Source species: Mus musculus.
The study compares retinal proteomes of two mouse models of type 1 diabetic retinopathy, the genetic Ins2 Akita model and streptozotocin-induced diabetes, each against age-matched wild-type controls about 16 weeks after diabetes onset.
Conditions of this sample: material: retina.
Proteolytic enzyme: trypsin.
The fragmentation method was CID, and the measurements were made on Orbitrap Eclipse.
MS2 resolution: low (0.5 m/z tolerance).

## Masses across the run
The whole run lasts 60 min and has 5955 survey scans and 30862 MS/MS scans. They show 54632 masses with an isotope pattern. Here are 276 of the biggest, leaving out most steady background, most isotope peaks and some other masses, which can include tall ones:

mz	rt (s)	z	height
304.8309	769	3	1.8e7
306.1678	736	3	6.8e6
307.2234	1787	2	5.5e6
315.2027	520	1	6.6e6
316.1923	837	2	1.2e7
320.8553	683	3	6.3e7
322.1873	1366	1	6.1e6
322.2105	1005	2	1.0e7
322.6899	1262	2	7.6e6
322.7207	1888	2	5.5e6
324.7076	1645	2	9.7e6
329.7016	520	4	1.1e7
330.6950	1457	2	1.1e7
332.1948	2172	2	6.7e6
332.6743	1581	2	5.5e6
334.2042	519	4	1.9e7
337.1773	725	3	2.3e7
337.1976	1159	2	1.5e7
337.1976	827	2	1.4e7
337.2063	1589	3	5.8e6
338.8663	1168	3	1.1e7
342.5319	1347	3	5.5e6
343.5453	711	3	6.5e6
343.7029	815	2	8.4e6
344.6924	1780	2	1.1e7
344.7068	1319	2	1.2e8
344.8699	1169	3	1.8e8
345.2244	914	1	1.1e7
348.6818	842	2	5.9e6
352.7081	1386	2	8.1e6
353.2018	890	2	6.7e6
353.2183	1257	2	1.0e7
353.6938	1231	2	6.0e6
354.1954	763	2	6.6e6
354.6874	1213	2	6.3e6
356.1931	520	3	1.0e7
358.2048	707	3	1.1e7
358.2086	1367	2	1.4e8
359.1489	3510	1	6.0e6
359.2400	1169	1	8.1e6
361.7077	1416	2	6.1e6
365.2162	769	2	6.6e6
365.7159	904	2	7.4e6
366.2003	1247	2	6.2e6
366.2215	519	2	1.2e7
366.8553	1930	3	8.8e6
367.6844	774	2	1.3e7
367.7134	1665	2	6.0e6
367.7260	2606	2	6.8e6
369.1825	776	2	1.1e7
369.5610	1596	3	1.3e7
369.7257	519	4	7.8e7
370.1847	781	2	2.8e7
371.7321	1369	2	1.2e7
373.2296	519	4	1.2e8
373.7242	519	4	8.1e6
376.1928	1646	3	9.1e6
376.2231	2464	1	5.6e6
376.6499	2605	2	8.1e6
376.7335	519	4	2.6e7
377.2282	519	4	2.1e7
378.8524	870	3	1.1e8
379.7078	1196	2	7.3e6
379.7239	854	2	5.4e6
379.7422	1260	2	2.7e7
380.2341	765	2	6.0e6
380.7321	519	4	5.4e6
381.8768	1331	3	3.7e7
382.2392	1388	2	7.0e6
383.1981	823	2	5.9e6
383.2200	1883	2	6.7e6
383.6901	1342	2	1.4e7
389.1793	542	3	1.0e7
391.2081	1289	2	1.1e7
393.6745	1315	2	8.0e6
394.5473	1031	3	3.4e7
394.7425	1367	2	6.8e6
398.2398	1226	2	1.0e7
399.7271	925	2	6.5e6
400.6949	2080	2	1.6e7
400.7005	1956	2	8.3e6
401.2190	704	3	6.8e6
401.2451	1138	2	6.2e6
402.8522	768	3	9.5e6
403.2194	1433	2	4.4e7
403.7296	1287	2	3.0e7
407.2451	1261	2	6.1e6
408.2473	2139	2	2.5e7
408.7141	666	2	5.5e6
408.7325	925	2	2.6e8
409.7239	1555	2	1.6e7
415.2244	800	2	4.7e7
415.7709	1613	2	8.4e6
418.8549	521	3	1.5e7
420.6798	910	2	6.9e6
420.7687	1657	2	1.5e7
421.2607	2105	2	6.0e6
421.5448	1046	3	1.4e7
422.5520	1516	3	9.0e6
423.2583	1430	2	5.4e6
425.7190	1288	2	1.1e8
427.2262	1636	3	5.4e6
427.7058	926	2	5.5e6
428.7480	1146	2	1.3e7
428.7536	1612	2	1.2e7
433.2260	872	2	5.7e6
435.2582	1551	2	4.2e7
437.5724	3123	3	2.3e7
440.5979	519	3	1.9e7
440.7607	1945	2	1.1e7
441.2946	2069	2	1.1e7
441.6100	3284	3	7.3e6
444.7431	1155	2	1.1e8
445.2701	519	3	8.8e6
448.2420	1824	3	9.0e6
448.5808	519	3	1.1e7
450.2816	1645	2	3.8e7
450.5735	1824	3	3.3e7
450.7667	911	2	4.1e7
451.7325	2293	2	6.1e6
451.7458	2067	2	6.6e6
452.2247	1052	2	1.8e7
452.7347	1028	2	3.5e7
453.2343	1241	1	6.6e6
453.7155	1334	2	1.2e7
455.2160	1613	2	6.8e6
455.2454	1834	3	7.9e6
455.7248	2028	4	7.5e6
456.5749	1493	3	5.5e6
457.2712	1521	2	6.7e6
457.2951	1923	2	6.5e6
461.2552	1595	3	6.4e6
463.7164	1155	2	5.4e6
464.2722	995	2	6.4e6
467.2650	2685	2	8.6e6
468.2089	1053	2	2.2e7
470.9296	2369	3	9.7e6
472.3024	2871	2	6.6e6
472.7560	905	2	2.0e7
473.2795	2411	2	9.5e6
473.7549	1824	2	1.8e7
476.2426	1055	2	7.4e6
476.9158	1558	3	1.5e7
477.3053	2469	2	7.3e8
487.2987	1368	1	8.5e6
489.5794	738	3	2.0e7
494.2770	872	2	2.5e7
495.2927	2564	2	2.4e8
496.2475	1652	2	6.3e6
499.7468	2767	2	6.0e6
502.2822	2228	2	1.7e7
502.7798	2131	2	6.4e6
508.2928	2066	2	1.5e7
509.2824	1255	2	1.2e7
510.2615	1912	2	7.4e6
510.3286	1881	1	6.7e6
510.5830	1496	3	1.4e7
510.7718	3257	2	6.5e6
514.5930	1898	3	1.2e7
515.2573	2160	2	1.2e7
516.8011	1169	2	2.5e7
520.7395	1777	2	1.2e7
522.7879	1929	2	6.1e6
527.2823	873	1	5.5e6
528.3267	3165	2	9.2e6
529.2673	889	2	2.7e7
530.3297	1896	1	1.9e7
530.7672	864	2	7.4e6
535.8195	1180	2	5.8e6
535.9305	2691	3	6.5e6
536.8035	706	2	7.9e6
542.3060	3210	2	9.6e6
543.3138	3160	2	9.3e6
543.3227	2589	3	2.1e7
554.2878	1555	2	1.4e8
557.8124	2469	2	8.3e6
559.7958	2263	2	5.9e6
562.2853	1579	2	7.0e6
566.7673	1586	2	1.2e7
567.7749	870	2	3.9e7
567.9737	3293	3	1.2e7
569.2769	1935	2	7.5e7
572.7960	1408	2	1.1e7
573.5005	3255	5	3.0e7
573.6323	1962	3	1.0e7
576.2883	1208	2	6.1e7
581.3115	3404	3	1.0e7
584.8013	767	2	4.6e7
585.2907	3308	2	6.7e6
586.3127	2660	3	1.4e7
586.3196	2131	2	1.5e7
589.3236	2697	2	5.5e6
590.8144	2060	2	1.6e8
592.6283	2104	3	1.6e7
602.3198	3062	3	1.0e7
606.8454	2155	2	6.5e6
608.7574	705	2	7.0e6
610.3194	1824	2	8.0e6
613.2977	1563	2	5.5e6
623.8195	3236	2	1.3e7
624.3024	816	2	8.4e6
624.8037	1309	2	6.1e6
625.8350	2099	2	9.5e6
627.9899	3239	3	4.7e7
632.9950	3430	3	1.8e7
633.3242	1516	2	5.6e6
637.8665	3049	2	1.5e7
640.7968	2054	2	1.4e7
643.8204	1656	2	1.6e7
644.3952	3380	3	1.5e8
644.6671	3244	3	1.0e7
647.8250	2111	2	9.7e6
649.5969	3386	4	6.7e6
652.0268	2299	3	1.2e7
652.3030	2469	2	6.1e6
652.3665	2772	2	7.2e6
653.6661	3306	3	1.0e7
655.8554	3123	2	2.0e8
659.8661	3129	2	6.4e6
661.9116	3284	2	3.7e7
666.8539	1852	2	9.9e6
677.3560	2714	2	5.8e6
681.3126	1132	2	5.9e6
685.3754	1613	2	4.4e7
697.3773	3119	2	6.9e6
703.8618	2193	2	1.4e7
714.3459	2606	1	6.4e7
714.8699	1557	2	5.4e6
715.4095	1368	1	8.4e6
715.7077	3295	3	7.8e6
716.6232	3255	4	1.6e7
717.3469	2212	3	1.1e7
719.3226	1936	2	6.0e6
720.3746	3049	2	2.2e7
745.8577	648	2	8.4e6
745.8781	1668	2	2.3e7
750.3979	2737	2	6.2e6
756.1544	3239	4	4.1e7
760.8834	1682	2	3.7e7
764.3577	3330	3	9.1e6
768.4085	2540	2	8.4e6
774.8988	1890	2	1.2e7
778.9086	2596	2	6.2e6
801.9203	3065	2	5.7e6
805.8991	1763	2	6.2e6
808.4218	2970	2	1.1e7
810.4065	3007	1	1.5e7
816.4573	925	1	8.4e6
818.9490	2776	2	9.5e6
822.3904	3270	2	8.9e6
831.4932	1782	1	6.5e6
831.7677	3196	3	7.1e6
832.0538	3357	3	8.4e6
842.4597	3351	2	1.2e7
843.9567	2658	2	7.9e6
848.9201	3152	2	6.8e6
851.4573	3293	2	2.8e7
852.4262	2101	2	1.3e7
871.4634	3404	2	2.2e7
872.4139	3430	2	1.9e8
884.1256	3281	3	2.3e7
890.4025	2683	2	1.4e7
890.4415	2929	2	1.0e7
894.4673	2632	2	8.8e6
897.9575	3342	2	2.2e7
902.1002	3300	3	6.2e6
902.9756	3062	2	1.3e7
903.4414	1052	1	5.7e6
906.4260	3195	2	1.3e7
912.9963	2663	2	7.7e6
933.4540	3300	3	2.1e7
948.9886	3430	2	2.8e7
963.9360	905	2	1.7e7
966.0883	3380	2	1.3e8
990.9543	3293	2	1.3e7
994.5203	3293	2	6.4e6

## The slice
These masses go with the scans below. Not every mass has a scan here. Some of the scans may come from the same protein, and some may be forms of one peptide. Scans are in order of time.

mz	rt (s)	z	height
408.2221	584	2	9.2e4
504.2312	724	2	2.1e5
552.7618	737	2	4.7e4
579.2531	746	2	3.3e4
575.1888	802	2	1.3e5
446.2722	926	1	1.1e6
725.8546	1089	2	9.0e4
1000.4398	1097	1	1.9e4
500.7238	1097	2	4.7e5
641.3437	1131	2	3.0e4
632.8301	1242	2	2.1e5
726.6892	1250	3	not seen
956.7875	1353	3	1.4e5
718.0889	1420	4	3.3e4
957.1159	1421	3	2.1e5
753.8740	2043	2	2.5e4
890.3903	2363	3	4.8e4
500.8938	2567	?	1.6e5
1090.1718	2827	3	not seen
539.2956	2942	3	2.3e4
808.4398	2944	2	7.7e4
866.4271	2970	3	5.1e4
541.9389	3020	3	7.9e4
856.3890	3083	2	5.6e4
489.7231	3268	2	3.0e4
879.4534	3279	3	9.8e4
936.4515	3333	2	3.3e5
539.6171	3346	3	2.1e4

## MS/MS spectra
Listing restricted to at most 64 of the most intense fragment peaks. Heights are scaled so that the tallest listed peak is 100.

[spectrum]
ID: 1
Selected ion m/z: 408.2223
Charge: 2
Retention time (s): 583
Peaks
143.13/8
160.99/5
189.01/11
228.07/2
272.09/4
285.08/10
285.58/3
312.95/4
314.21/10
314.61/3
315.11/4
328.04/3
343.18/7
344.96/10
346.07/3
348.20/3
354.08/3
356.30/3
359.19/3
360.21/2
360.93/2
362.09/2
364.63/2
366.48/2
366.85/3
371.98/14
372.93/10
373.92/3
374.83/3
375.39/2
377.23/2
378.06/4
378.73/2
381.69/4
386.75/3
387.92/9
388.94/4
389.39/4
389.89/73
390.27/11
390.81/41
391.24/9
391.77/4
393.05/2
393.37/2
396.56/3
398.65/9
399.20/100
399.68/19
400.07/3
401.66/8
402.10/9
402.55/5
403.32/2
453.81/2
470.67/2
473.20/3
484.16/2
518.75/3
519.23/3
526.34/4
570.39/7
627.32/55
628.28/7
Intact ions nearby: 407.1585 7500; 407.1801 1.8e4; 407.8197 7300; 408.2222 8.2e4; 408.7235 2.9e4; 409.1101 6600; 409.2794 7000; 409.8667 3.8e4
Assignments: {"y2 +PR": 272.09, "b3 +VAG": 228.07, "b4 +G": 285.08, "b5 +S": 371.98, "y7-H2O 2+": 314.21, "b5-H2O": 354.08, "a2": 143.13, "precursor-H2O 2+": 399.20}
Likeliest peptide: VAGGSATPR [60%]

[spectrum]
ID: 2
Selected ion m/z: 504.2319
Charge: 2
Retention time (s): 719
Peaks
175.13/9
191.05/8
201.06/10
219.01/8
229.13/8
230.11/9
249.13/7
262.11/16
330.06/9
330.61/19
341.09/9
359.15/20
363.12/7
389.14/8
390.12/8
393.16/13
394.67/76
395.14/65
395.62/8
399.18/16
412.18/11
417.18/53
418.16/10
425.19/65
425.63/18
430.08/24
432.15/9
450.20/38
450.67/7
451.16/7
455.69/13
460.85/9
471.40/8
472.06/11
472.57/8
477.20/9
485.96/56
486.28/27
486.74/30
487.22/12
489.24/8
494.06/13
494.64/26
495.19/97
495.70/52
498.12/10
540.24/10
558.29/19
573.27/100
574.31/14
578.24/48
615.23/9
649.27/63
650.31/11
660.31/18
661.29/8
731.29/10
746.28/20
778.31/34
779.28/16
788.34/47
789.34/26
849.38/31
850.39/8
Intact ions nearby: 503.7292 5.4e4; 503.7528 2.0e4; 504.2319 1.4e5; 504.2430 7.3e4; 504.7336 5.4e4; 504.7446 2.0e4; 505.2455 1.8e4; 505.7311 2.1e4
Assignments: {"y1 +R": 175.13, "y2 +S": 262.11, "y3 +M": 393.16, "y4 +G": 450.20, "y5 +Q": 578.24, "y6 +A": 649.27, "y7 +E": 778.31, "y8 +A": 849.38, "y8 2+": 425.19, "y9 2+ +A": 460.85, "b3 +SAA": 230.11, "b4 +E": 359.15, "b5 +A": 430.08, "b6 +Q": 558.29, "b7 +G": 615.23, "b8 +M": 746.28, "y4-H2O": 432.15, "b4-H2O": 341.09, "b5-H2O": 412.18, "b6-H2O": 540.24, "precursor-H2O 2+": 495.19, "y6 M+1": 650.31, "y7 M+1": 779.28, "y8 M+1": 850.39}
Likeliest peptide: SAAEAQGMSR [99%]

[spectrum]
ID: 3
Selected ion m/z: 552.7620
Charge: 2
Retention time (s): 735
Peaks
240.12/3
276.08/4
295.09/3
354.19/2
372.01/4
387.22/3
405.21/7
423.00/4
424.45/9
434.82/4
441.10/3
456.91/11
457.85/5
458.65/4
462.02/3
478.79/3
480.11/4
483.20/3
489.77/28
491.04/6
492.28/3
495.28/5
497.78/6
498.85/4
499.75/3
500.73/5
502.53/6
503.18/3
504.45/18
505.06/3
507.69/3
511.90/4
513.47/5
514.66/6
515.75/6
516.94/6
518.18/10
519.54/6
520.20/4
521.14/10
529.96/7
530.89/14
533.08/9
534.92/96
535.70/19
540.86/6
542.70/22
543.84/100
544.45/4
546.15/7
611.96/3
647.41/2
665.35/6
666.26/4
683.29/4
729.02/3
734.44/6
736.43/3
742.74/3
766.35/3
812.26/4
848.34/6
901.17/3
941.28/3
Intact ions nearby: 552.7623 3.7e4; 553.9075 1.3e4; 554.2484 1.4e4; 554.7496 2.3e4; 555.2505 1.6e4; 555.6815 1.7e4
Assignments: {"y2 +EK": 276.08, "y3 +E": 405.21, "y4 +L": 518.18, "y5 +E": 647.41, "y6 +S": 734.44, "y7 +N": 848.34, "y3-H2O": 387.22, "b2-NH3": 240.12, "b3-NH3": 354.19, "b4-NH3": 441.10, "b6-NH3": 683.29, "b7-NH3": 812.26, "b8-NH3": 941.28, "precursor-H2O 2+": 543.84}
Likeliest peptide: QQNSELEEK [99%]

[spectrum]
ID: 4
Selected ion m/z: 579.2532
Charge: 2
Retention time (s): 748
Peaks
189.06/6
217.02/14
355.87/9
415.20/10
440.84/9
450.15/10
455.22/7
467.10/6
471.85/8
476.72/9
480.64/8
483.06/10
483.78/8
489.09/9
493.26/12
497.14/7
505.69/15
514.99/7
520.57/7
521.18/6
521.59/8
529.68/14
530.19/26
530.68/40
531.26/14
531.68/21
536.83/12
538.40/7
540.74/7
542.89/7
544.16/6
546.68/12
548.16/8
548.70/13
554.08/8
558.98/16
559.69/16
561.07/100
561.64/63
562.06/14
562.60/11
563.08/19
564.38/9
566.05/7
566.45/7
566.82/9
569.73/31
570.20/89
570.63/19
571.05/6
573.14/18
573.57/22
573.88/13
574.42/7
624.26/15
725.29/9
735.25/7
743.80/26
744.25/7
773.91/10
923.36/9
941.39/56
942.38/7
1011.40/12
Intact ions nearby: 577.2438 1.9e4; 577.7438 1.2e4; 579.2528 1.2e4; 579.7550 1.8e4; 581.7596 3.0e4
Assignments: {"y6": 624.26, "y7 +T": 725.29, "y9 +SE": 941.39, "b2 +SE": 217.02, "b10": 1011.40, "b4-H2O": 415.20, "a2": 189.06, "precursor-H2O 2+": 570.20, "y9 M+1": 942.38}
Likeliest peptide: SESETSTM(+15.99)AAK [99%]

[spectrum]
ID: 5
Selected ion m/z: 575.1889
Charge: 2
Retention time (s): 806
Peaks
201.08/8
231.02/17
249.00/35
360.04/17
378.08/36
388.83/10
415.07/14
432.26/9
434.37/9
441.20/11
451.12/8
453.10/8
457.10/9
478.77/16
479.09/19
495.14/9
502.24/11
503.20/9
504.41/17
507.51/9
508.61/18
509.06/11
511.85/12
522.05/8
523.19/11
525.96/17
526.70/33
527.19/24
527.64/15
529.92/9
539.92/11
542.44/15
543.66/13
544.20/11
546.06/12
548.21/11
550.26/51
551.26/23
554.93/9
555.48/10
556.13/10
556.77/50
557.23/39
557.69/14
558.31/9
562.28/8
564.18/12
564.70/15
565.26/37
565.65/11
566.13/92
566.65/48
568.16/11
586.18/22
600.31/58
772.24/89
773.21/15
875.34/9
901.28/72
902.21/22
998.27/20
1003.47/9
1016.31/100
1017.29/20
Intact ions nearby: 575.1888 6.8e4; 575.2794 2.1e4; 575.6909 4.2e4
Assignments: {"y2 +DD": 249.00, "y3 +E": 378.08, "y5 +GE": 564.18, "b4": 457.10, "b5 +E": 586.18, "b7 +GE": 772.24, "b8 +E": 901.28, "b9 +D": 1016.31, "y2-H2O": 231.02, "y3-H2O": 360.04, "b5-H2O": 568.16, "b9-H2O": 998.27, "precursor-H2O 2+": 566.13, "b7 M+1": 773.21, "b8 M+1": 902.21, "b9 M+1": 1017.29}
Likeliest peptide: EPDDEGEEDD [99%]

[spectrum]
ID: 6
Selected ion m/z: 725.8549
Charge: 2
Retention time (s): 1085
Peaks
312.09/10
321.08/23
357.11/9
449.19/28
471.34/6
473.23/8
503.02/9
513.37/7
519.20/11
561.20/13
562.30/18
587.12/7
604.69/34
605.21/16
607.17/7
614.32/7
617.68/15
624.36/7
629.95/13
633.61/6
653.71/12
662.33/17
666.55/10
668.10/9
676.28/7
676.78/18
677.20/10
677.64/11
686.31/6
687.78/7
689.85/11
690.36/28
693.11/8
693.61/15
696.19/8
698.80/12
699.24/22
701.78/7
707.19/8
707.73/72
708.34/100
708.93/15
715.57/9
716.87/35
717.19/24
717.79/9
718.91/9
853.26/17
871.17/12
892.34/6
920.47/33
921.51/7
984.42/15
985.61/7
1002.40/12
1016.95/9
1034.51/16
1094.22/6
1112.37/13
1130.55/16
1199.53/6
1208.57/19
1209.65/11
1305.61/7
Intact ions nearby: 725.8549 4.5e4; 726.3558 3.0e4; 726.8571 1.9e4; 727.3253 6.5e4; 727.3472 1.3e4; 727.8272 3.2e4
Assignments: {"y3 +SSK": 321.08, "y4 +Q": 449.19, "y5 +L": 562.30, "y6 +Q": 690.36, "y8 +TE": 920.47, "y9 +N": 1034.51, "y10 2+ +S": 561.20, "y11 +S": 1208.57, "y11 2+": 604.69, "b9": 1002.40, "b10 +Q": 1130.55, "b3-H2O": 312.09, "b6-H2O": 614.32, "b9-H2O": 984.42, "b11-H2O": 1199.53, "precursor-H2O 2+": 716.87, "y8 M+1": 921.51, "b9-H2O M+1": 985.61, "y11 M+1": 1209.65}
Likeliest peptide: EISSNTEQLQSSK [99%]

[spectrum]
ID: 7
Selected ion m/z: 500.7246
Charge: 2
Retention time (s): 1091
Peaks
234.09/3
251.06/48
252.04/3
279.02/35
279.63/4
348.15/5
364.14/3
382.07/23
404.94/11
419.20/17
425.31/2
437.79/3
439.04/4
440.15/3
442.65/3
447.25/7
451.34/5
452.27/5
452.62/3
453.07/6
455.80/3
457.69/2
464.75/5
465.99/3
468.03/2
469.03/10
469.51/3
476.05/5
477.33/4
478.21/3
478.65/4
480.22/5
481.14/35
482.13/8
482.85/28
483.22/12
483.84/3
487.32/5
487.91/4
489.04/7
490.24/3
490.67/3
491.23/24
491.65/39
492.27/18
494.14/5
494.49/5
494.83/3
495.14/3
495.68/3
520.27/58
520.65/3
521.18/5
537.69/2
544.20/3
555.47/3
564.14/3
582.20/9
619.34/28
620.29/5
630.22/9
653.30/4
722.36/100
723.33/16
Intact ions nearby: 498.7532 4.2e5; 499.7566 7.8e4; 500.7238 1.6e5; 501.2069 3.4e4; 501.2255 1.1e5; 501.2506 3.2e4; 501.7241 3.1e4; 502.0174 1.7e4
Assignments: {"y2 +SK": 234.09, "y3 +N": 348.15, "y4 +A": 419.20, "y5 +T": 520.27, "y6 +V": 619.34, "y7 +C": 722.36, "b2 +DY": 279.02, "b3 +C": 382.07, "b4 +V": 481.14, "b5 +T": 582.20, "b6 +A": 653.30, "b3-H2O": 364.14, "a2": 251.06, "precursor-H2O 2+": 491.65, "b4 M+1": 482.13, "y6 M+1": 620.29, "y7 M+1": 723.33}
Likeliest peptide: DYCVTANSK [99%]

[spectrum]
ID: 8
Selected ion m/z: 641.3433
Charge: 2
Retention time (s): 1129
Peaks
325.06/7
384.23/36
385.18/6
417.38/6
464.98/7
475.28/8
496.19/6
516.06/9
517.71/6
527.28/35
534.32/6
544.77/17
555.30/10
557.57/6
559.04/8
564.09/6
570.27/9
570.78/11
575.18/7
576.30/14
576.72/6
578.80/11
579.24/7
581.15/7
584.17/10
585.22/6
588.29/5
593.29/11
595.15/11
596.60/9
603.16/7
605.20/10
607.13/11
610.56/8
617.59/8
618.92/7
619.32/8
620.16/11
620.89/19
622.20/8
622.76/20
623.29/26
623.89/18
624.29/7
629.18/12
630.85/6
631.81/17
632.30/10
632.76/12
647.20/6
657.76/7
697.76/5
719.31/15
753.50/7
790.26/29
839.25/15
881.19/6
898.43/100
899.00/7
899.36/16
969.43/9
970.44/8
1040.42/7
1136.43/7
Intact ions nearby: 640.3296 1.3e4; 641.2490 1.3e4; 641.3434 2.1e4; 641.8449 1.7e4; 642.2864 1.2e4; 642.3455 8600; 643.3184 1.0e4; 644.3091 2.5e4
Assignments: {"y6": 629.18, "y9 +PAT": 898.43, "y10 +A": 969.43, "y11 +A": 1040.42, "y12 2+ +V": 570.27, "b5": 384.23, "b10": 839.25, "y5-H2O": 496.19, "b7-H2O": 534.32, "precursor-H2O 2+": 632.30, "b5 M+1": 385.18}
Likeliest peptide: AAVAAPATDAPQAK [90%]

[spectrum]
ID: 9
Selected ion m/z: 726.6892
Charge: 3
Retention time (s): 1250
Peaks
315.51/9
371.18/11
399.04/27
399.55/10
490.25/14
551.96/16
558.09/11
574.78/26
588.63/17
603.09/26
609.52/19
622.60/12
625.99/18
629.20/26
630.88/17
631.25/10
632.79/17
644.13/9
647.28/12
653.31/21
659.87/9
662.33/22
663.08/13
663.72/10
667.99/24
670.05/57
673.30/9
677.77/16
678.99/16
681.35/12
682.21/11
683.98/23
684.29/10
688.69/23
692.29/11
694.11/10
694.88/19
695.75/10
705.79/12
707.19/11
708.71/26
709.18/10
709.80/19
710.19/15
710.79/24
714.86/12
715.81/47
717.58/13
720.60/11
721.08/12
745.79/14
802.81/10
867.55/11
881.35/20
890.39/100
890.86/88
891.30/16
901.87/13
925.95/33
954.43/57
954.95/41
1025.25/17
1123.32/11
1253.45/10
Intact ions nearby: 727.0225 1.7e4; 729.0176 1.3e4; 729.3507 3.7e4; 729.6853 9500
Assignments: {"y8": 688.69, "y21 2+": 890.39, "y22 2+ +A": 925.95, "y23 2+ +G": 954.43, "b6": 399.55, "b17 2+": 647.28, "b9-H2O": 622.60, "b24-H2O 2+": 901.87, "precursor-H2O 3+": 721.08}
Likeliest peptide: GAAAGAPSGSGAHGVSGVVGGGSAPDK [90%]

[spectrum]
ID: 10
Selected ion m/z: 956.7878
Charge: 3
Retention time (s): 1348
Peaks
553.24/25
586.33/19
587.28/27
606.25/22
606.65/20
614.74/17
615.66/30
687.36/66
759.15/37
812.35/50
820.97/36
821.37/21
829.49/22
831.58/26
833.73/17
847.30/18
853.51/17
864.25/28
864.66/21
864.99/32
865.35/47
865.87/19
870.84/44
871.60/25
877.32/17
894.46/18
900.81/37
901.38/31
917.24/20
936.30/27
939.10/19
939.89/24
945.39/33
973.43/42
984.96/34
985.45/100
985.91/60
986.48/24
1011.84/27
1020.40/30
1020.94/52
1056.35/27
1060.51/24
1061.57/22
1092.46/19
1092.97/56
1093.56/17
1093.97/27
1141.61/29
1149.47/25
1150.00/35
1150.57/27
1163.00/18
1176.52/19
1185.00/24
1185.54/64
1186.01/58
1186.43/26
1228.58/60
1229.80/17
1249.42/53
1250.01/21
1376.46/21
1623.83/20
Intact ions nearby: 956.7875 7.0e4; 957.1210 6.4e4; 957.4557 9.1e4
Assignments: {"y6": 586.33, "y7 +T": 687.36, "y11": 973.43, "y12 +S": 1060.51, "y14 +PA": 1228.58, "y18 2+": 865.35, "y19 2+ +A": 900.81, "y20 2+ +A": 936.30, "y21 2+ +P": 985.45, "y24 2+ +GSA": 1092.97, "y25 2+ +N": 1150.00, "y26 2+ +A": 1185.54, "y27 2+ +Q": 1249.42, "y28 3+ +L": 870.84, "b16 2+": 820.97, "b22 2+": 1056.35, "b5-H2O": 553.24, "y9 or b8": 829.49, "b21 2+ or y22 2+": 1020.40}
Likeliest peptide: EELQANGSAPAADKEEPASGSAATPAAAEK [99%]

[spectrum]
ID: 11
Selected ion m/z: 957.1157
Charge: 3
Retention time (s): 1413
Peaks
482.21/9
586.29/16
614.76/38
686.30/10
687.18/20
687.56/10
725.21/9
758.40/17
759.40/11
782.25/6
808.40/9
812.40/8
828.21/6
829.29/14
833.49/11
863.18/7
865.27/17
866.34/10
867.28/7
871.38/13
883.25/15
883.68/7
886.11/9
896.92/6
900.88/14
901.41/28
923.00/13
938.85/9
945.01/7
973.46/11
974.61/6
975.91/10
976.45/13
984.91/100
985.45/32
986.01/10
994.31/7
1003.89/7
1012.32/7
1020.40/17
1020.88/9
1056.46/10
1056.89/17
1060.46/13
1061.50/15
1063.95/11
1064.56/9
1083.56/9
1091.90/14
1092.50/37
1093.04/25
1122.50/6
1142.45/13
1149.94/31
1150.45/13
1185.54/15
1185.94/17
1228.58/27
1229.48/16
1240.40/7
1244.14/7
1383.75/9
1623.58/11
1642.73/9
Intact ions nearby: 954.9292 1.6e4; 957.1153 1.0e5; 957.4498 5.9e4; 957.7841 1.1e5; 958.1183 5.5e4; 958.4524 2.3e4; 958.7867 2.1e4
Compared with scan 10, this peptide measures about 0.98 Da heavier. Shared peaks include that scan's y6, y11, y12, y14, y19 2+, y25 2+ and y26 2+.
Assignments: {"y6": 586.29, "y8 +AT": 758.40, "y9 +A": 829.29, "y11 +GS": 973.46, "y12 +S": 1060.46, "y14 +PA": 1228.58, "y14 2+": 614.76, "y17 2+ +KEE": 808.40, "y19 2+ +AD": 900.88, "y21 2+ +PA": 984.91, "y22 2+ +A": 1020.40, "y23 2+ +S": 1063.95, "y25 2+ +N(+0.98)G": 1149.94, "y26 2+ +A": 1185.94, "y27 3+ +Q": 833.49, "y28 3+ +L": 871.38, "b6": 686.30, "b9 +GSA": 901.41, "b14": 1383.75, "b22 2+": 1056.89, "b23 2+ +A": 1091.90, "b24 2+ +T": 1142.45, "y21-H2O 2+": 975.91, "b4-H2O": 482.21, "b7-H2O": 725.21, "b12-H2O": 1122.50, "y18 2+ or y28-H2O 3+": 865.27, "y11 M+1": 974.61, "y14 M+1": 1229.48}
Likeliest peptide: EELQAN(+0.98)GSAPAADKEEPASGSAATPAAAEK [99%]

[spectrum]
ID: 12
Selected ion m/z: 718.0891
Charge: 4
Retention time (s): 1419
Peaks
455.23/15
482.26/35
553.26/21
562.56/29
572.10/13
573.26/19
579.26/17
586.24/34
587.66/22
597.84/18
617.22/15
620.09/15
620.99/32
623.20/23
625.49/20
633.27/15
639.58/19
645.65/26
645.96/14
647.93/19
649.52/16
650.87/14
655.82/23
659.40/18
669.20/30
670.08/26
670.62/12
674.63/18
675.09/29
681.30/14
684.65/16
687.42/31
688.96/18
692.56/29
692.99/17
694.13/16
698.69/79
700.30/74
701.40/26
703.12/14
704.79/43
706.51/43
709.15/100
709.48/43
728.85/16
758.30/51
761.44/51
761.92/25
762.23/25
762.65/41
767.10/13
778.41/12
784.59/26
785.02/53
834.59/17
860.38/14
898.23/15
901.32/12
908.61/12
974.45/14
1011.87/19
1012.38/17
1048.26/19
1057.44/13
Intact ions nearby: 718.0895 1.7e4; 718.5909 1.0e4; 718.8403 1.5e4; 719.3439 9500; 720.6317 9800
The same neutral mass as scan 11, at another charge and at about the same time. The peaks in common include scan 11's b9, y6 and y8.
Assignments: {"y6": 586.24, "y7 +T": 687.42, "y8 +A": 758.30, "b9": 901.32, "b14 2+": 692.56}
Likeliest peptide: EELQAN(+0.98)GSAPAADKEEPASGSAATPAAAEK [50%]

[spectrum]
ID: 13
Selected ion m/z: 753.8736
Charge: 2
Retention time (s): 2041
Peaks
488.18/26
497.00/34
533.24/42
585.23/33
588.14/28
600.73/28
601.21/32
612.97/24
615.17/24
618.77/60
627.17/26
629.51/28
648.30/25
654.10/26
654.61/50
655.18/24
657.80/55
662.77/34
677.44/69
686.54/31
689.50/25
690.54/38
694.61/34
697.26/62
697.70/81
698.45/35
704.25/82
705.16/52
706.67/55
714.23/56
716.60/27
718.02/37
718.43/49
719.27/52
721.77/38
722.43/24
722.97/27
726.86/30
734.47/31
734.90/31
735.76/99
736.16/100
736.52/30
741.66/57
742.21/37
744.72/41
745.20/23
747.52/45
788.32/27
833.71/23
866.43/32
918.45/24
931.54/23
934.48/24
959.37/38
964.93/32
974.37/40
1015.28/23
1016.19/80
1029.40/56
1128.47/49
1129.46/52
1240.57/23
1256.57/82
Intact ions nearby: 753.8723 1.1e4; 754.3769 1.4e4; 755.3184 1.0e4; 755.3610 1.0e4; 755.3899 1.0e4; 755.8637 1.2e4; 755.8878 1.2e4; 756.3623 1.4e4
Assignments: {"y5": 533.24, "y7 +DA": 719.27, "y8 +F": 866.43, "y9 +Y": 1029.40, "y10 +V": 1128.47, "y11 +Q": 1256.57, "y12 2+ +H": 697.26, "b6": 788.32, "b8 +DA": 974.37, "precursor-H2O 2+": 744.72}
Likeliest peptide: LHQVYFDAPSCVK [98%]

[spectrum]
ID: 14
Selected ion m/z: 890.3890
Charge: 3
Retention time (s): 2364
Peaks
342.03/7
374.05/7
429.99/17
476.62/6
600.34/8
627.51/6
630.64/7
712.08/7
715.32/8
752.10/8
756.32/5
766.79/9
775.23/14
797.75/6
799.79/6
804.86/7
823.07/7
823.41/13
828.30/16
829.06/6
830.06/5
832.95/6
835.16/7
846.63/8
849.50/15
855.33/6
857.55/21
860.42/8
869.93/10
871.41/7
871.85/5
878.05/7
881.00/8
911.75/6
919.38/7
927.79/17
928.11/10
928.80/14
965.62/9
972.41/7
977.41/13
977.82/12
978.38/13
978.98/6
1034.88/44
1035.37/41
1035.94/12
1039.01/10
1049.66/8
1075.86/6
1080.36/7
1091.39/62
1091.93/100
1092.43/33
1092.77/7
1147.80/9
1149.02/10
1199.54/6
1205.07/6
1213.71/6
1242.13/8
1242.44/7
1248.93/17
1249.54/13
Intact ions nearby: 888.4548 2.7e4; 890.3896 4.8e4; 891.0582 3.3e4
Assignments: {"y7": 978.38, "y12 2+": 756.32, "y14 2+ +AD": 849.50, "y17 2+ +VSA": 977.82, "y18 2+ +D": 1035.37, "y19 2+ +I": 1091.93, "y22 2+ +SNI": 1248.93, "b4": 374.05, "b6 +II": 600.34, "b7 +D": 715.32, "b10 +VSA": 972.41, "b17 2+": 846.63}
Likeliest peptide: TASNIIDVSAADSQ(+0.98)GMEQHEYMDR [50%]; alternatively TASNIIDVSAADSQGMEQHEYMDR selected as M+1 [25%]
A deamidated peptide is hard to tell from a heavier isotope of the unmodified one.

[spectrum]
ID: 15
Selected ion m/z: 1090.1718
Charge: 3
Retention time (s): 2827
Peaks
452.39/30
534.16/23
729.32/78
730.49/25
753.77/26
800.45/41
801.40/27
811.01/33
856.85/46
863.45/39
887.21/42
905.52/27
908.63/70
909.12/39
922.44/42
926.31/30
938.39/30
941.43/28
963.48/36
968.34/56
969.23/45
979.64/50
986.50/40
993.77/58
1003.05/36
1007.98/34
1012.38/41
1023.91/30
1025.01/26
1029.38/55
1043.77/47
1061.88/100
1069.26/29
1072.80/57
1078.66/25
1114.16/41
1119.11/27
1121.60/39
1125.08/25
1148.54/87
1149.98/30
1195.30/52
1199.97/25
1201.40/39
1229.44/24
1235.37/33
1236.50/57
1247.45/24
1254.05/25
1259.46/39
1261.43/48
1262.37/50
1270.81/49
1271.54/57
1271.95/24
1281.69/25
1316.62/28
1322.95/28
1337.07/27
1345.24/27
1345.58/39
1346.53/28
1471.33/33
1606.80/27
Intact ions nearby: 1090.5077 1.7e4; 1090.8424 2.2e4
Assignments: {"y7": 729.32, "y8 +A": 800.45, "y10 +DA": 986.50, "y13 +VEM": 1345.58, "y24 2+": 1195.30, "y25 2+ +Q": 1259.46, "b17 2+": 905.52, "b19 2+ +NV": 1012.38, "b22 2+ +EMD": 1199.97, "b23 2+ +A": 1235.37, "b24 2+ +A": 1270.81, "y12-NH3": 1229.44, "y19-NH3 2+ or y19-H2O 2+": 941.43, "y7 M+1": 730.49, "y8 M+1": 801.40, "y13 M+1": 1346.53}
Likeliest peptide: NHEEELQSFQAGGPGEVNVEMDAAPGVDLTK [90%]

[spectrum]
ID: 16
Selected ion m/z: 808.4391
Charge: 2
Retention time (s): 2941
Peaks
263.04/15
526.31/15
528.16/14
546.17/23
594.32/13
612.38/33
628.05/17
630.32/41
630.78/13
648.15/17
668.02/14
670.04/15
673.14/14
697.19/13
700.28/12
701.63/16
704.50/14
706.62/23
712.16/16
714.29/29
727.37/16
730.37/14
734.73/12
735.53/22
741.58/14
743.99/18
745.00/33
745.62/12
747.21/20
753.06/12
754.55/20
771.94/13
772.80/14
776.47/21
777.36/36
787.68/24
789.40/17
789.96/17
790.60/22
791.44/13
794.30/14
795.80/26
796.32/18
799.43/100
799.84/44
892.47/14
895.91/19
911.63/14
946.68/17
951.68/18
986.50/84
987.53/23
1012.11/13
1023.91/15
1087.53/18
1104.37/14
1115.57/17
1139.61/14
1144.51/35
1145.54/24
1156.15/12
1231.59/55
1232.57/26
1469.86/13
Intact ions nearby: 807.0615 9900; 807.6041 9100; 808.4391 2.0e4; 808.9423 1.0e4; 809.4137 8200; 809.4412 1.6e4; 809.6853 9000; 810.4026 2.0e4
Assignments: {"y9": 986.50, "y10 +T": 1087.53, "y11 +G": 1144.51, "y12 +S": 1231.59, "b7": 630.32, "b8 +P": 727.37, "b12": 1139.61, "b15 +QCV": 1469.86, "b7-H2O": 612.38, "precursor-H2O 2+": 799.43, "y9 M+1": 987.53, "y11 M+1": 1145.54, "y12 M+1": 1232.57}
Likeliest peptide: AVTISGTPDAIIQCVK [99%]

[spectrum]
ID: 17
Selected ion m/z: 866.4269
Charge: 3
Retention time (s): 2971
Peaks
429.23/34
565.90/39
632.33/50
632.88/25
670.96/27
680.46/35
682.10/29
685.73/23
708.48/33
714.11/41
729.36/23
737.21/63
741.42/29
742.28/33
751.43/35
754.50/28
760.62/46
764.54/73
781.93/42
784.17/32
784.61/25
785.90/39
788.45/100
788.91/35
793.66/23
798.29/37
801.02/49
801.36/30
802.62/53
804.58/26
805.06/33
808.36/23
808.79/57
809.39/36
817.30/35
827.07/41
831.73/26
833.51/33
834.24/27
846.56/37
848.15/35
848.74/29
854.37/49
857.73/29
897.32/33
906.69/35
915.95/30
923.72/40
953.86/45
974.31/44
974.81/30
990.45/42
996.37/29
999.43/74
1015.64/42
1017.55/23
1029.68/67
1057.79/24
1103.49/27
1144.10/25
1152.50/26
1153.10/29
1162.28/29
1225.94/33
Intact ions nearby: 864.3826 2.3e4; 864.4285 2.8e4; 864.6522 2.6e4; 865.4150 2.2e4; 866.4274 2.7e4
Assignments: {"y5": 632.33, "y7 +GV": 788.45, "y9 +NI": 1015.64, "y15 2+": 785.90, "y16 2+ +H": 854.37, "y17 2+ +S": 897.32, "y19 2+ +GE": 990.45, "y22 3+ +ASA": 737.21, "b17 2+": 848.74, "b23 2+": 1152.50, "b24 2+ +F": 1225.94}
Likeliest peptide: QEMASAGESHEGPGTLNIGVPQLFK [90%]

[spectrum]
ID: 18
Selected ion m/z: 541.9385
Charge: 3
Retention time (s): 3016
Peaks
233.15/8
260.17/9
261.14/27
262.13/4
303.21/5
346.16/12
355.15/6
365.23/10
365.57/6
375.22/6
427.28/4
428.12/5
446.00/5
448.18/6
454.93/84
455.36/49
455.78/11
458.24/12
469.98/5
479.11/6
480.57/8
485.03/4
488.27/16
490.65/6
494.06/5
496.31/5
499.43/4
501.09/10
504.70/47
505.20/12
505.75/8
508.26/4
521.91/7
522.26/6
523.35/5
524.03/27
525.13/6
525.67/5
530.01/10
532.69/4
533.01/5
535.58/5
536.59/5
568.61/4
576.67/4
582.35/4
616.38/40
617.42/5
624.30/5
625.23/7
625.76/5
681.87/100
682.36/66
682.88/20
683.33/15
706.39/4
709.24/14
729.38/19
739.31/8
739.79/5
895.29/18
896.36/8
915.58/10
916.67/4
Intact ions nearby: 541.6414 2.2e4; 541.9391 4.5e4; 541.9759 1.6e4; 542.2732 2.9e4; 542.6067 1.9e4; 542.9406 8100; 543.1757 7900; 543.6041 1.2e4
Assignments: {"y2 +LK": 260.17, "y3 +D": 375.22, "y4 +I": 488.27, "y5 +Q": 616.38, "y6 +L": 729.38, "y6 2+": 365.23, "y7 +W": 915.58, "y7 2+": 458.24, "y8 2+ +Q": 522.26, "b4": 494.06, "b6 +SQ": 709.24, "b6 2+": 355.15, "b7 +W": 895.29, "b7 2+": 448.18, "b8 2+ +L": 504.70, "b10 2+ +QI": 625.23, "b12 2+ +DL": 739.31, "b6-H2O 2+": 346.16, "y5 M+1": 617.42, "b7 M+1": 896.36, "y7 M+1": 916.67}
Likeliest peptide: YQDSSQWLQIDLK [99%]

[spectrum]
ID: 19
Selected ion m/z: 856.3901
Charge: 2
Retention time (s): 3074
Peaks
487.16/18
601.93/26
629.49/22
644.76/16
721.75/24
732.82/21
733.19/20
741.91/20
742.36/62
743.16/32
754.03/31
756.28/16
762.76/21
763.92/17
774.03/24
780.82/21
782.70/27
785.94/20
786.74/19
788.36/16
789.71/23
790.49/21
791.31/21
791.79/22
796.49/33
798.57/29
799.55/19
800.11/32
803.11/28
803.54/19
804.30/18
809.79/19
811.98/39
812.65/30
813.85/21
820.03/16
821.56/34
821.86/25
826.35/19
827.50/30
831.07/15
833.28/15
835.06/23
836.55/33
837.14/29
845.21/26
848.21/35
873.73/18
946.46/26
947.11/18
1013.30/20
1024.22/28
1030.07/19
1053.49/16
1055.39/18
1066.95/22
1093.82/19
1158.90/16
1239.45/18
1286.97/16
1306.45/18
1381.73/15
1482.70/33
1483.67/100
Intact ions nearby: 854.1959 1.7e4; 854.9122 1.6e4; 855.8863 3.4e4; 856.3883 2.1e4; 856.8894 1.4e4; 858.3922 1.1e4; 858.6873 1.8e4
Assignments: {"y7": 811.98, "y9 +DP": 1024.22, "b7": 803.11, "precursor-NH3 2+": 848.21}
Likeliest peptide: (-17.03)-QLNTTFDPEC(+57.02)PGPPR [90%]

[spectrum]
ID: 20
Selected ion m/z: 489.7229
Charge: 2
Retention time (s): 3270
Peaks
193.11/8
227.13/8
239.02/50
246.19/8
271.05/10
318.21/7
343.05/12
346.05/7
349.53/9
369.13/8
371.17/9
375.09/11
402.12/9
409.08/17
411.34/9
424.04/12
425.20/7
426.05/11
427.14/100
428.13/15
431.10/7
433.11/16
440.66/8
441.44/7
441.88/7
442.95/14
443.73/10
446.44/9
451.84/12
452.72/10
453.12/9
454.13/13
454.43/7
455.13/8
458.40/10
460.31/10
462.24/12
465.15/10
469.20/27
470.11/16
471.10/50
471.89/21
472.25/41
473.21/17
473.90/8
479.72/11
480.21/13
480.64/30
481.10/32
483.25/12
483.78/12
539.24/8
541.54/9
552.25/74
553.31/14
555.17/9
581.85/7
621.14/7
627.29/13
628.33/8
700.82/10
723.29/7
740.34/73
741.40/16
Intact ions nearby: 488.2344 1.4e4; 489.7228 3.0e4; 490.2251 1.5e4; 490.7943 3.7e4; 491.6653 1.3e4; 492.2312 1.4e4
Assignments: nothing assigned
Likeliest peptide: none found

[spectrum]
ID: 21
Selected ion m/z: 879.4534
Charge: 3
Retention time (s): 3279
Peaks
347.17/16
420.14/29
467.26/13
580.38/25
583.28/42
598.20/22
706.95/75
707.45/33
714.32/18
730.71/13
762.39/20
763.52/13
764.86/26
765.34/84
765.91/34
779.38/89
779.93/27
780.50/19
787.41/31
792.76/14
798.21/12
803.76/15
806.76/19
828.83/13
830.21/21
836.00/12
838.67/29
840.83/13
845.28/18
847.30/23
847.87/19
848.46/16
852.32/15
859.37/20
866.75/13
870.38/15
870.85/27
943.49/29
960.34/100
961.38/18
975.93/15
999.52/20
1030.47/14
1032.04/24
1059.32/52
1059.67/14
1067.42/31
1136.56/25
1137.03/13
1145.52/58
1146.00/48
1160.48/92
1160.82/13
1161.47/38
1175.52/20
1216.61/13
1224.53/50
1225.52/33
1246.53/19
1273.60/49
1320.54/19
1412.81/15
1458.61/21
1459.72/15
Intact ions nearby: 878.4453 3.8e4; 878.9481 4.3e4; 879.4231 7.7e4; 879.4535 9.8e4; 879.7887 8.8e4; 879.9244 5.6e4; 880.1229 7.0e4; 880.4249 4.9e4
Assignments: {"y3 +SLK": 347.17, "y8": 787.41, "y10 +GV": 943.49, "y11 +S": 1030.47, "y12 +W": 1216.61, "y14 +PV": 1412.81, "y14 2+": 706.95, "y23 3+": 765.34, "b7": 779.38, "b12": 1224.53, "b15 2+ +PVW": 803.76, "b16 2+ +S": 847.30, "b20 2+": 1032.04, "b21 2+ +A": 1067.42, "b23 2+ +GV": 1145.52, "b23-H2O 2+": 1136.56, "b12 M+1": 1225.52}
Likeliest peptide: GWVLGEHGDSSVPVWSGVNVAGVSLK [90%]

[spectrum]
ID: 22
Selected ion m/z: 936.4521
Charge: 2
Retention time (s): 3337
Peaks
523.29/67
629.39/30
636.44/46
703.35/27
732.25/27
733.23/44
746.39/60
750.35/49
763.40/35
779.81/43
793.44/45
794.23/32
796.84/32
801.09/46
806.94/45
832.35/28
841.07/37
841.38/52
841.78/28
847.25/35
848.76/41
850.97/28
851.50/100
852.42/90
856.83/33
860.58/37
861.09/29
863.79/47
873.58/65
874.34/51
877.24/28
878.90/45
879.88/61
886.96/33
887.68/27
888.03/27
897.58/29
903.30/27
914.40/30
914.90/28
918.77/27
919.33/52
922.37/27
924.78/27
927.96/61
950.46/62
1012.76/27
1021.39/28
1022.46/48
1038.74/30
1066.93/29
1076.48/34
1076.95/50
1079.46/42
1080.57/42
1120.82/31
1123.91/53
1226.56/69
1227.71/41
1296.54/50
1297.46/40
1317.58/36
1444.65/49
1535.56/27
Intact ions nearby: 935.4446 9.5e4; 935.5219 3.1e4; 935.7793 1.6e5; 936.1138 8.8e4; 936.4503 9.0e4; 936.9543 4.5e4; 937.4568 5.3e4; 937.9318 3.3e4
Assignments: {"y4": 523.29, "y5 +L": 636.44, "y6 +N": 750.35, "y7 +T": 851.50, "y8 +V": 950.46, "y9 +E": 1079.46, "y11 +NC": 1296.54, "b7": 793.44, "b8 +E": 922.37, "b9 +V": 1021.39, "y11 M+1": 1297.46}
Likeliest peptide: SLDLFNCEVTNLNAYR [90%]

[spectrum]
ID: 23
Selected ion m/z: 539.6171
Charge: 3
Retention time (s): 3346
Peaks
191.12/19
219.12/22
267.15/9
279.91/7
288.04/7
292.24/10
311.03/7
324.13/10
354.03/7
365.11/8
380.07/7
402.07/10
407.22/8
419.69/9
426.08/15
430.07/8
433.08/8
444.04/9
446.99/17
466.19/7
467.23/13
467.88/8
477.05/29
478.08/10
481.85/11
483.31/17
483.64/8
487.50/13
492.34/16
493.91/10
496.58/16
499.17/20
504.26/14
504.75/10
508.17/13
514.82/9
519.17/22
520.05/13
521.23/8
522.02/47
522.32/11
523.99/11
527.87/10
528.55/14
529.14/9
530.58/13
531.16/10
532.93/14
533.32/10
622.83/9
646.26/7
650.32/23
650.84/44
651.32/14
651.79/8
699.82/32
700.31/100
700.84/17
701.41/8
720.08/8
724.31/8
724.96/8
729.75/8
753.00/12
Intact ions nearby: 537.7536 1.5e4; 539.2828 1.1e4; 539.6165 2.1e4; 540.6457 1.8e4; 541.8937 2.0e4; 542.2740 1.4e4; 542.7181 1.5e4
Assignments: nothing assigned
Likeliest peptide: unknown

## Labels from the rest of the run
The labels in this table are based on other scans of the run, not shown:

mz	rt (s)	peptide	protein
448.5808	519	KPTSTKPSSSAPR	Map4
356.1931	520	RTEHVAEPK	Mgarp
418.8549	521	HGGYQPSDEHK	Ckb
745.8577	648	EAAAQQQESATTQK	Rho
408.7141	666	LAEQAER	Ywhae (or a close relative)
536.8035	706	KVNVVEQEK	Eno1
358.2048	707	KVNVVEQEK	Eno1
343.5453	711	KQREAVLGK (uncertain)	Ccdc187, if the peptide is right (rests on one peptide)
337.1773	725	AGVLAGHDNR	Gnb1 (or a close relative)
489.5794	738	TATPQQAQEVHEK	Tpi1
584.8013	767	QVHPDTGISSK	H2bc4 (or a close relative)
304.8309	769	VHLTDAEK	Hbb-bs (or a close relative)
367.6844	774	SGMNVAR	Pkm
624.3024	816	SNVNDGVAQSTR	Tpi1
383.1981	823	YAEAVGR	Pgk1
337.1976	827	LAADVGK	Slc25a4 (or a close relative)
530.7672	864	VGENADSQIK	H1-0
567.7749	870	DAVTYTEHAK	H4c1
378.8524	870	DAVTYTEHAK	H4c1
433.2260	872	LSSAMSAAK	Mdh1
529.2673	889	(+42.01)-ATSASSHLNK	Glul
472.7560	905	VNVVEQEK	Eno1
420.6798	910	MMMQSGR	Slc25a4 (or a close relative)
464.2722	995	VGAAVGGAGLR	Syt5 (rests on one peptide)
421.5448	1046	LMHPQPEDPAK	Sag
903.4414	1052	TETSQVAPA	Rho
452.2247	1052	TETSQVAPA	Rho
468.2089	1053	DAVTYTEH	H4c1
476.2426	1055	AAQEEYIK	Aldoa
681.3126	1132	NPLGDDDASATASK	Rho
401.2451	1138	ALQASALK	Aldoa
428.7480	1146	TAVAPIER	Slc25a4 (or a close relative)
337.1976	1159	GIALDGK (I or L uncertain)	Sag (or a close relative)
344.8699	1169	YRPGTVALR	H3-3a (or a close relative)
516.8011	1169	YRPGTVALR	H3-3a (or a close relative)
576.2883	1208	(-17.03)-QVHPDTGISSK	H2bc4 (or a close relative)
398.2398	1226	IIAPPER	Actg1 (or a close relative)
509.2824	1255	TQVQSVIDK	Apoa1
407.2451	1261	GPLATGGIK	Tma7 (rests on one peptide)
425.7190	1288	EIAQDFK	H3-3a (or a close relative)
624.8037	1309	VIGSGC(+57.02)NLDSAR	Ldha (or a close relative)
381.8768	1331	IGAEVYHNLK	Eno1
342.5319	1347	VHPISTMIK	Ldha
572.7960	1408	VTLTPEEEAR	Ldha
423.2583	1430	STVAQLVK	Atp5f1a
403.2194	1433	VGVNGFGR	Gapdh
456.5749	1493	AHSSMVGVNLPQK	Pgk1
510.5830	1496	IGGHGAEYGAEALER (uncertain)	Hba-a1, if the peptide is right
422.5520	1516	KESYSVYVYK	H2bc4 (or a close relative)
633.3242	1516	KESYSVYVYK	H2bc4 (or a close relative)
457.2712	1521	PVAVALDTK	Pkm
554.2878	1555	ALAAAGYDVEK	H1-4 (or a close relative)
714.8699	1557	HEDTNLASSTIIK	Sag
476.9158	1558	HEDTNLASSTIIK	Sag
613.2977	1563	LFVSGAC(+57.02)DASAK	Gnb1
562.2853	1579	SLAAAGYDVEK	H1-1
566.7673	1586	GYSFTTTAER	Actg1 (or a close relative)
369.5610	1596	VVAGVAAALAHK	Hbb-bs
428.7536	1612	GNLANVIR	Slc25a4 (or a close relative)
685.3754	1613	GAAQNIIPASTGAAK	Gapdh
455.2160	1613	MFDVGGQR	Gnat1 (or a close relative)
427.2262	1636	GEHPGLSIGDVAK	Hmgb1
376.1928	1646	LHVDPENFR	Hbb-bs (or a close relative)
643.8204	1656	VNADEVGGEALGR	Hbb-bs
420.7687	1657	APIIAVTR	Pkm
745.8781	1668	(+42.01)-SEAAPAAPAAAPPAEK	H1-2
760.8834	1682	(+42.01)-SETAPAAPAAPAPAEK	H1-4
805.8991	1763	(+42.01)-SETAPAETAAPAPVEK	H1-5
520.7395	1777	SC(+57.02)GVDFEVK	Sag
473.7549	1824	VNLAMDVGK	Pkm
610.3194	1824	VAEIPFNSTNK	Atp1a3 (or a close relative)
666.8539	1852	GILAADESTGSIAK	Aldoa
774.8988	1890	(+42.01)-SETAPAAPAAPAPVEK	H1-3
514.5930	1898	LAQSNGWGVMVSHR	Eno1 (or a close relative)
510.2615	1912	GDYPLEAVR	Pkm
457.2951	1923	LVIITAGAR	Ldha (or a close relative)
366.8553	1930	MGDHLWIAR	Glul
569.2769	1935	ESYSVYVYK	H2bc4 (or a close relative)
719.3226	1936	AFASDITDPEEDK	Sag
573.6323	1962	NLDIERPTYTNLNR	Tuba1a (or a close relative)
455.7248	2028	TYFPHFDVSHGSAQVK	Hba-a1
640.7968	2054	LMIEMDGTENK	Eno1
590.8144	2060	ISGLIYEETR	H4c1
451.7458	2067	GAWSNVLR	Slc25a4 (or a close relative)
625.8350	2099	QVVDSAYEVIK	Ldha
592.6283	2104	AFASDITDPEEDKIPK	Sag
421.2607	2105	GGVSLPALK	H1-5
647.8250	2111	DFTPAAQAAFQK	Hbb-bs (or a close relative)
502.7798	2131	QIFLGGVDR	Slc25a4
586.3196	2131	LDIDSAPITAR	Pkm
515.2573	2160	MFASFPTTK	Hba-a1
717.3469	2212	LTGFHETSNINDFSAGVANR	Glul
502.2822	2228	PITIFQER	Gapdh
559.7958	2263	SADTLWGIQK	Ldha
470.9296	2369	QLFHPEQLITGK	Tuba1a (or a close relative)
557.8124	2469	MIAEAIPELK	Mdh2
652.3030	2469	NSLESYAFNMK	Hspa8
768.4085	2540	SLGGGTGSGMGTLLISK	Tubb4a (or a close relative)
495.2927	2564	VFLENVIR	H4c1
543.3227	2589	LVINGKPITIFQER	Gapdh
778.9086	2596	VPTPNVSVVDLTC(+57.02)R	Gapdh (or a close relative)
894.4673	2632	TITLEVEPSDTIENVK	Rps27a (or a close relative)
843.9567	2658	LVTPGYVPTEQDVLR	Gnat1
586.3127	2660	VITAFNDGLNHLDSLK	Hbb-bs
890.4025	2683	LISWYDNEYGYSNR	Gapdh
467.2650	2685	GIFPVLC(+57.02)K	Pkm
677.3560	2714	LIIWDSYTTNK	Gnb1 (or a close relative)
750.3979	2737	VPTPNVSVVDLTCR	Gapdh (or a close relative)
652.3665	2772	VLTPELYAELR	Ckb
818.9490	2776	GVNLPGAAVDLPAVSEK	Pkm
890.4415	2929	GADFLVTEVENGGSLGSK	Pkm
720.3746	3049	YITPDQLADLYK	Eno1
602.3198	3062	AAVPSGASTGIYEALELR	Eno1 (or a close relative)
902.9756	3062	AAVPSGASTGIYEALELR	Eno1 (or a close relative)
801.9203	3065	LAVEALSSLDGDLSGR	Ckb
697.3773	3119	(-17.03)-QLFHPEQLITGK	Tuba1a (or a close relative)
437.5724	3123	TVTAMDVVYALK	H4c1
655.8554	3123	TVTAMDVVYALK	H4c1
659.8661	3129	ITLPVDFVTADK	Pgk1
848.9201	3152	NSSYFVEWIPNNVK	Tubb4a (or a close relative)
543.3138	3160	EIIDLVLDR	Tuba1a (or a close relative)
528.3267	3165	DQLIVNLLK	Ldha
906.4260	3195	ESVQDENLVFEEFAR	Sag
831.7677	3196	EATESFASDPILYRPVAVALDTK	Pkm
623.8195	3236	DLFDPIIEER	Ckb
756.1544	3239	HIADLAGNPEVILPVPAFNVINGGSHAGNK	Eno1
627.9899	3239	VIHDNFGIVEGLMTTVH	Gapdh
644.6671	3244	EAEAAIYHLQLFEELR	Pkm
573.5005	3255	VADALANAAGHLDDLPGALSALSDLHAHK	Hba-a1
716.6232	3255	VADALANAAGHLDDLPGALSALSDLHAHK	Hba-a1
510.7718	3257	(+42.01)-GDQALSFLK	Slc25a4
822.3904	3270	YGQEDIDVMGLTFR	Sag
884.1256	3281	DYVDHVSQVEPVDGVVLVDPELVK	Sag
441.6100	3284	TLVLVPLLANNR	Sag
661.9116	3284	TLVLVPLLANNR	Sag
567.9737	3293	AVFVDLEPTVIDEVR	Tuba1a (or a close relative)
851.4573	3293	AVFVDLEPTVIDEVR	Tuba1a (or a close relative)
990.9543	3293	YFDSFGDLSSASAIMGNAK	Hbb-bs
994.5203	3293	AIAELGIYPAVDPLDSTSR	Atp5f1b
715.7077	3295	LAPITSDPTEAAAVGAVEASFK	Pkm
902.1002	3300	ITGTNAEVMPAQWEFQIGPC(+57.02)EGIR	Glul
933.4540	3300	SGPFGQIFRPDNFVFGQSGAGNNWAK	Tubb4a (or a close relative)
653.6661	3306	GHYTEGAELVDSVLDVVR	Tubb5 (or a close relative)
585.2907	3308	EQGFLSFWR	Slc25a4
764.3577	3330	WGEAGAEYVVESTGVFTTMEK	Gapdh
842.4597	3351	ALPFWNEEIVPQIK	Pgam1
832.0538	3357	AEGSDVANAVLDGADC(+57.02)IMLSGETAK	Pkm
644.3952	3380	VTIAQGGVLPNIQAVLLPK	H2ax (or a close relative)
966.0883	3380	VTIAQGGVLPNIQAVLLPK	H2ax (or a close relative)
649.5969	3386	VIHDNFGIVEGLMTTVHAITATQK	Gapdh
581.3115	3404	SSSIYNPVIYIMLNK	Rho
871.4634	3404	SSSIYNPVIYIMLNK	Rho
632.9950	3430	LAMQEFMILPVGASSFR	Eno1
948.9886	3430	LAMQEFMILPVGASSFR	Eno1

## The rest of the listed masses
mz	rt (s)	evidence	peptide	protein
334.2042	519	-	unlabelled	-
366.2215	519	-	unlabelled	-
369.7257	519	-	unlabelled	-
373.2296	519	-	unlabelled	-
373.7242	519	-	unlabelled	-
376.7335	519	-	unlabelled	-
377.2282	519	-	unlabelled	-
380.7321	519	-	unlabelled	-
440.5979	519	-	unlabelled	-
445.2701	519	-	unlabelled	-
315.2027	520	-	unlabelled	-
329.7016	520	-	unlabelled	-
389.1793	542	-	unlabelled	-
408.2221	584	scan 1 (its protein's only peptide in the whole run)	VAGGSATPR (uncertain)	Tmem25, if the peptide is right (rests on one peptide)
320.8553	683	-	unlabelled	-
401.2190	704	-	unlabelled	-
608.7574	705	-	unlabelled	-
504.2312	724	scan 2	SAAEAQGMSR	Cplx3
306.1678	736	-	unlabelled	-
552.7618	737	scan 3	QQNSELEEK	Golga2
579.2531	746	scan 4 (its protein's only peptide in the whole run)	SESETSTM(+15.99)AAK	Ark2n (rests on one peptide)
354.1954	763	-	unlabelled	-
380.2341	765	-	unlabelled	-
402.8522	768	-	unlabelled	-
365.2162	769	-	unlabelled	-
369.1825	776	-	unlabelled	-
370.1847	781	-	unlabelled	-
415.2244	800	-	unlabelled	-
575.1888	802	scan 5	EPDDEGEEDD	Anp32a
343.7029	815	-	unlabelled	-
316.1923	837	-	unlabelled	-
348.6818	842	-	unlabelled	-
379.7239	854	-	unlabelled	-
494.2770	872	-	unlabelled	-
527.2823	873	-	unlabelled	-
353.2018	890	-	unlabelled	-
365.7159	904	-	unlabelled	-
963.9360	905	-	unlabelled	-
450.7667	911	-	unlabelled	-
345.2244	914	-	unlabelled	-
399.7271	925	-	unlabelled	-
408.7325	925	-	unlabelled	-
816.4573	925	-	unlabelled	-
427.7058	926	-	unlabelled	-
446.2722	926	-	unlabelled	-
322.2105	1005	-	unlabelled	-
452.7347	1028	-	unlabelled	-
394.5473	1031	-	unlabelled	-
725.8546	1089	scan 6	EISSNTEQLQSSK	Krt12 (or a close relative), a contaminant
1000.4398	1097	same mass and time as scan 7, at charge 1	DYCVTANSK	Ldha
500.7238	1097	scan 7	DYCVTANSK	Ldha
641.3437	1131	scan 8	AAVAAPATDAPQAK	Ncam1
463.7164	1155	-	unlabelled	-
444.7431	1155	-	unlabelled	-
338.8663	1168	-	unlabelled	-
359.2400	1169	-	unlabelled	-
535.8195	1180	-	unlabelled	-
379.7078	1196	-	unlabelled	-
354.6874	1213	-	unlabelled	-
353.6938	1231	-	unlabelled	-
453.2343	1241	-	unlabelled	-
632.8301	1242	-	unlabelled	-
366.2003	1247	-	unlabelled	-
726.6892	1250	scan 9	GAAAGAPSGSGAHGVSGVVGGGSAPDK	Kctd8
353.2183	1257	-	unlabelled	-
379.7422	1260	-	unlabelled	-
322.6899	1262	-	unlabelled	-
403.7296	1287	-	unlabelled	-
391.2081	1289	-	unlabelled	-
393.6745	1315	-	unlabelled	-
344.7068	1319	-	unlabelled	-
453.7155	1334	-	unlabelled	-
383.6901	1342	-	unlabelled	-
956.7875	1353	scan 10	EELQANGSAPAADKEEPASGSAATPAAAEK	Marcks
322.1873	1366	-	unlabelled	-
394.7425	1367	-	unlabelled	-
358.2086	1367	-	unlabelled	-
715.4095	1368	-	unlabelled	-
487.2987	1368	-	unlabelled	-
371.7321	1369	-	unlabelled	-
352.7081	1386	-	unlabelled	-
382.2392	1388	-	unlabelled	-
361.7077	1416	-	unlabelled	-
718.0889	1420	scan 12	EELQAN(+0.98)GSAPAADKEEPASGSAATPAAAEK (uncertain)	Marcks, if the peptide is right
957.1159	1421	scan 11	EELQAN(+0.98)GSAPAADKEEPASGSAATPAAAEK	Marcks
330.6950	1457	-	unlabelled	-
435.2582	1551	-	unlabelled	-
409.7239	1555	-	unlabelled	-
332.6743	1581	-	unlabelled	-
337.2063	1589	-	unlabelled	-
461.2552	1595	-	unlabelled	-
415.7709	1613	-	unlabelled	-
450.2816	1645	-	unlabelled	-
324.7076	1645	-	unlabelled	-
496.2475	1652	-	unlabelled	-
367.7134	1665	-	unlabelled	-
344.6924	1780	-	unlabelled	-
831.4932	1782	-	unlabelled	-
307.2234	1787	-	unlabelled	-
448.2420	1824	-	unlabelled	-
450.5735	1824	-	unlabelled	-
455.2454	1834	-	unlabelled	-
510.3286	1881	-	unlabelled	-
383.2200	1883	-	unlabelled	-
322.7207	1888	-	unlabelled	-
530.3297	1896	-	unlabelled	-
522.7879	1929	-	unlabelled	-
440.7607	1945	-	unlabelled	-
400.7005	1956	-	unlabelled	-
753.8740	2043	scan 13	LHQVYFDAPSCVK	Syp
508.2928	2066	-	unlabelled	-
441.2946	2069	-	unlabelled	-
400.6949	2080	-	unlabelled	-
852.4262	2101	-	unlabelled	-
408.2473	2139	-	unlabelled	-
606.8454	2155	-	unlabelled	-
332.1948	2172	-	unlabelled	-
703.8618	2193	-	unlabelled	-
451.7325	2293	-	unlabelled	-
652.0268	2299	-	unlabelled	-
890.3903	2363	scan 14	TASNIIDVSAADSQ(+0.98)GMEQHEYMDR (uncertain)	Lamtor1, if the peptide is right
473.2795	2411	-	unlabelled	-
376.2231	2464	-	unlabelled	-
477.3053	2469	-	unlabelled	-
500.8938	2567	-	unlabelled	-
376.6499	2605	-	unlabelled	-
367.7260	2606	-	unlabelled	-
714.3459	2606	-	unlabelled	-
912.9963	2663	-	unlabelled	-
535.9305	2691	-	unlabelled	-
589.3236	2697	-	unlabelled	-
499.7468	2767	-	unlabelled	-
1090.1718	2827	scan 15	NHEEELQSFQAGGPGEVNVEMDAAPGVDLTK	Krt12 (or a close relative), a contaminant
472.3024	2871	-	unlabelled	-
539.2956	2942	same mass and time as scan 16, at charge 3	AVTISGTPDAIIQCVK	Pcbp3
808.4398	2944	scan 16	AVTISGTPDAIIQCVK	Pcbp3
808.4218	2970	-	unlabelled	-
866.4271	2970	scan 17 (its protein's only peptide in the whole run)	QEMASAGESHEGPGTLNIGVPQLFK	Znf24 (rests on one peptide)
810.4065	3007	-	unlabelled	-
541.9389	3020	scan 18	YQDSSQWLQIDLK	Rs1
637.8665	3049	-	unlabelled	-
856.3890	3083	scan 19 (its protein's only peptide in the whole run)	(-17.03)-QLNTTFDPEC(+57.02)PGPPR	Plcd3 (rests on one peptide)
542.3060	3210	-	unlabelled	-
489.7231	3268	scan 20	unlabelled	-
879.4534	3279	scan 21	GWVLGEHGDSSVPVWSGVNVAGVSLK	Ldha
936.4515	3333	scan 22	SLDLFNCEVTNLNAYR	Anp32a
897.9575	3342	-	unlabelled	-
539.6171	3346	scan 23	unlabelled	-
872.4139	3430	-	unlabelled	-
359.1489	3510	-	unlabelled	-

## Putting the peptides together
- Scans 5 and 22: 2 peptides of Acidic leucine-rich nuclear phosphoprotein 32 family member A (Anp32a, O35381). These scans cover residues 117-132 and 238-247 of its 247 residues.
- Scans 6 and 15: 2 peptides of Keratin, type I cytoskeletal 12 (Krt12, Q64291), a common contaminant. These scans cover residues 259-289 and 323-335 of its 487 residues.
- Scans 7 and 21: 2 peptides of L-lactate dehydrogenase A chain (Ldha, P06151). These scans cover residues 82-90 and 187-212 of its 332 residues.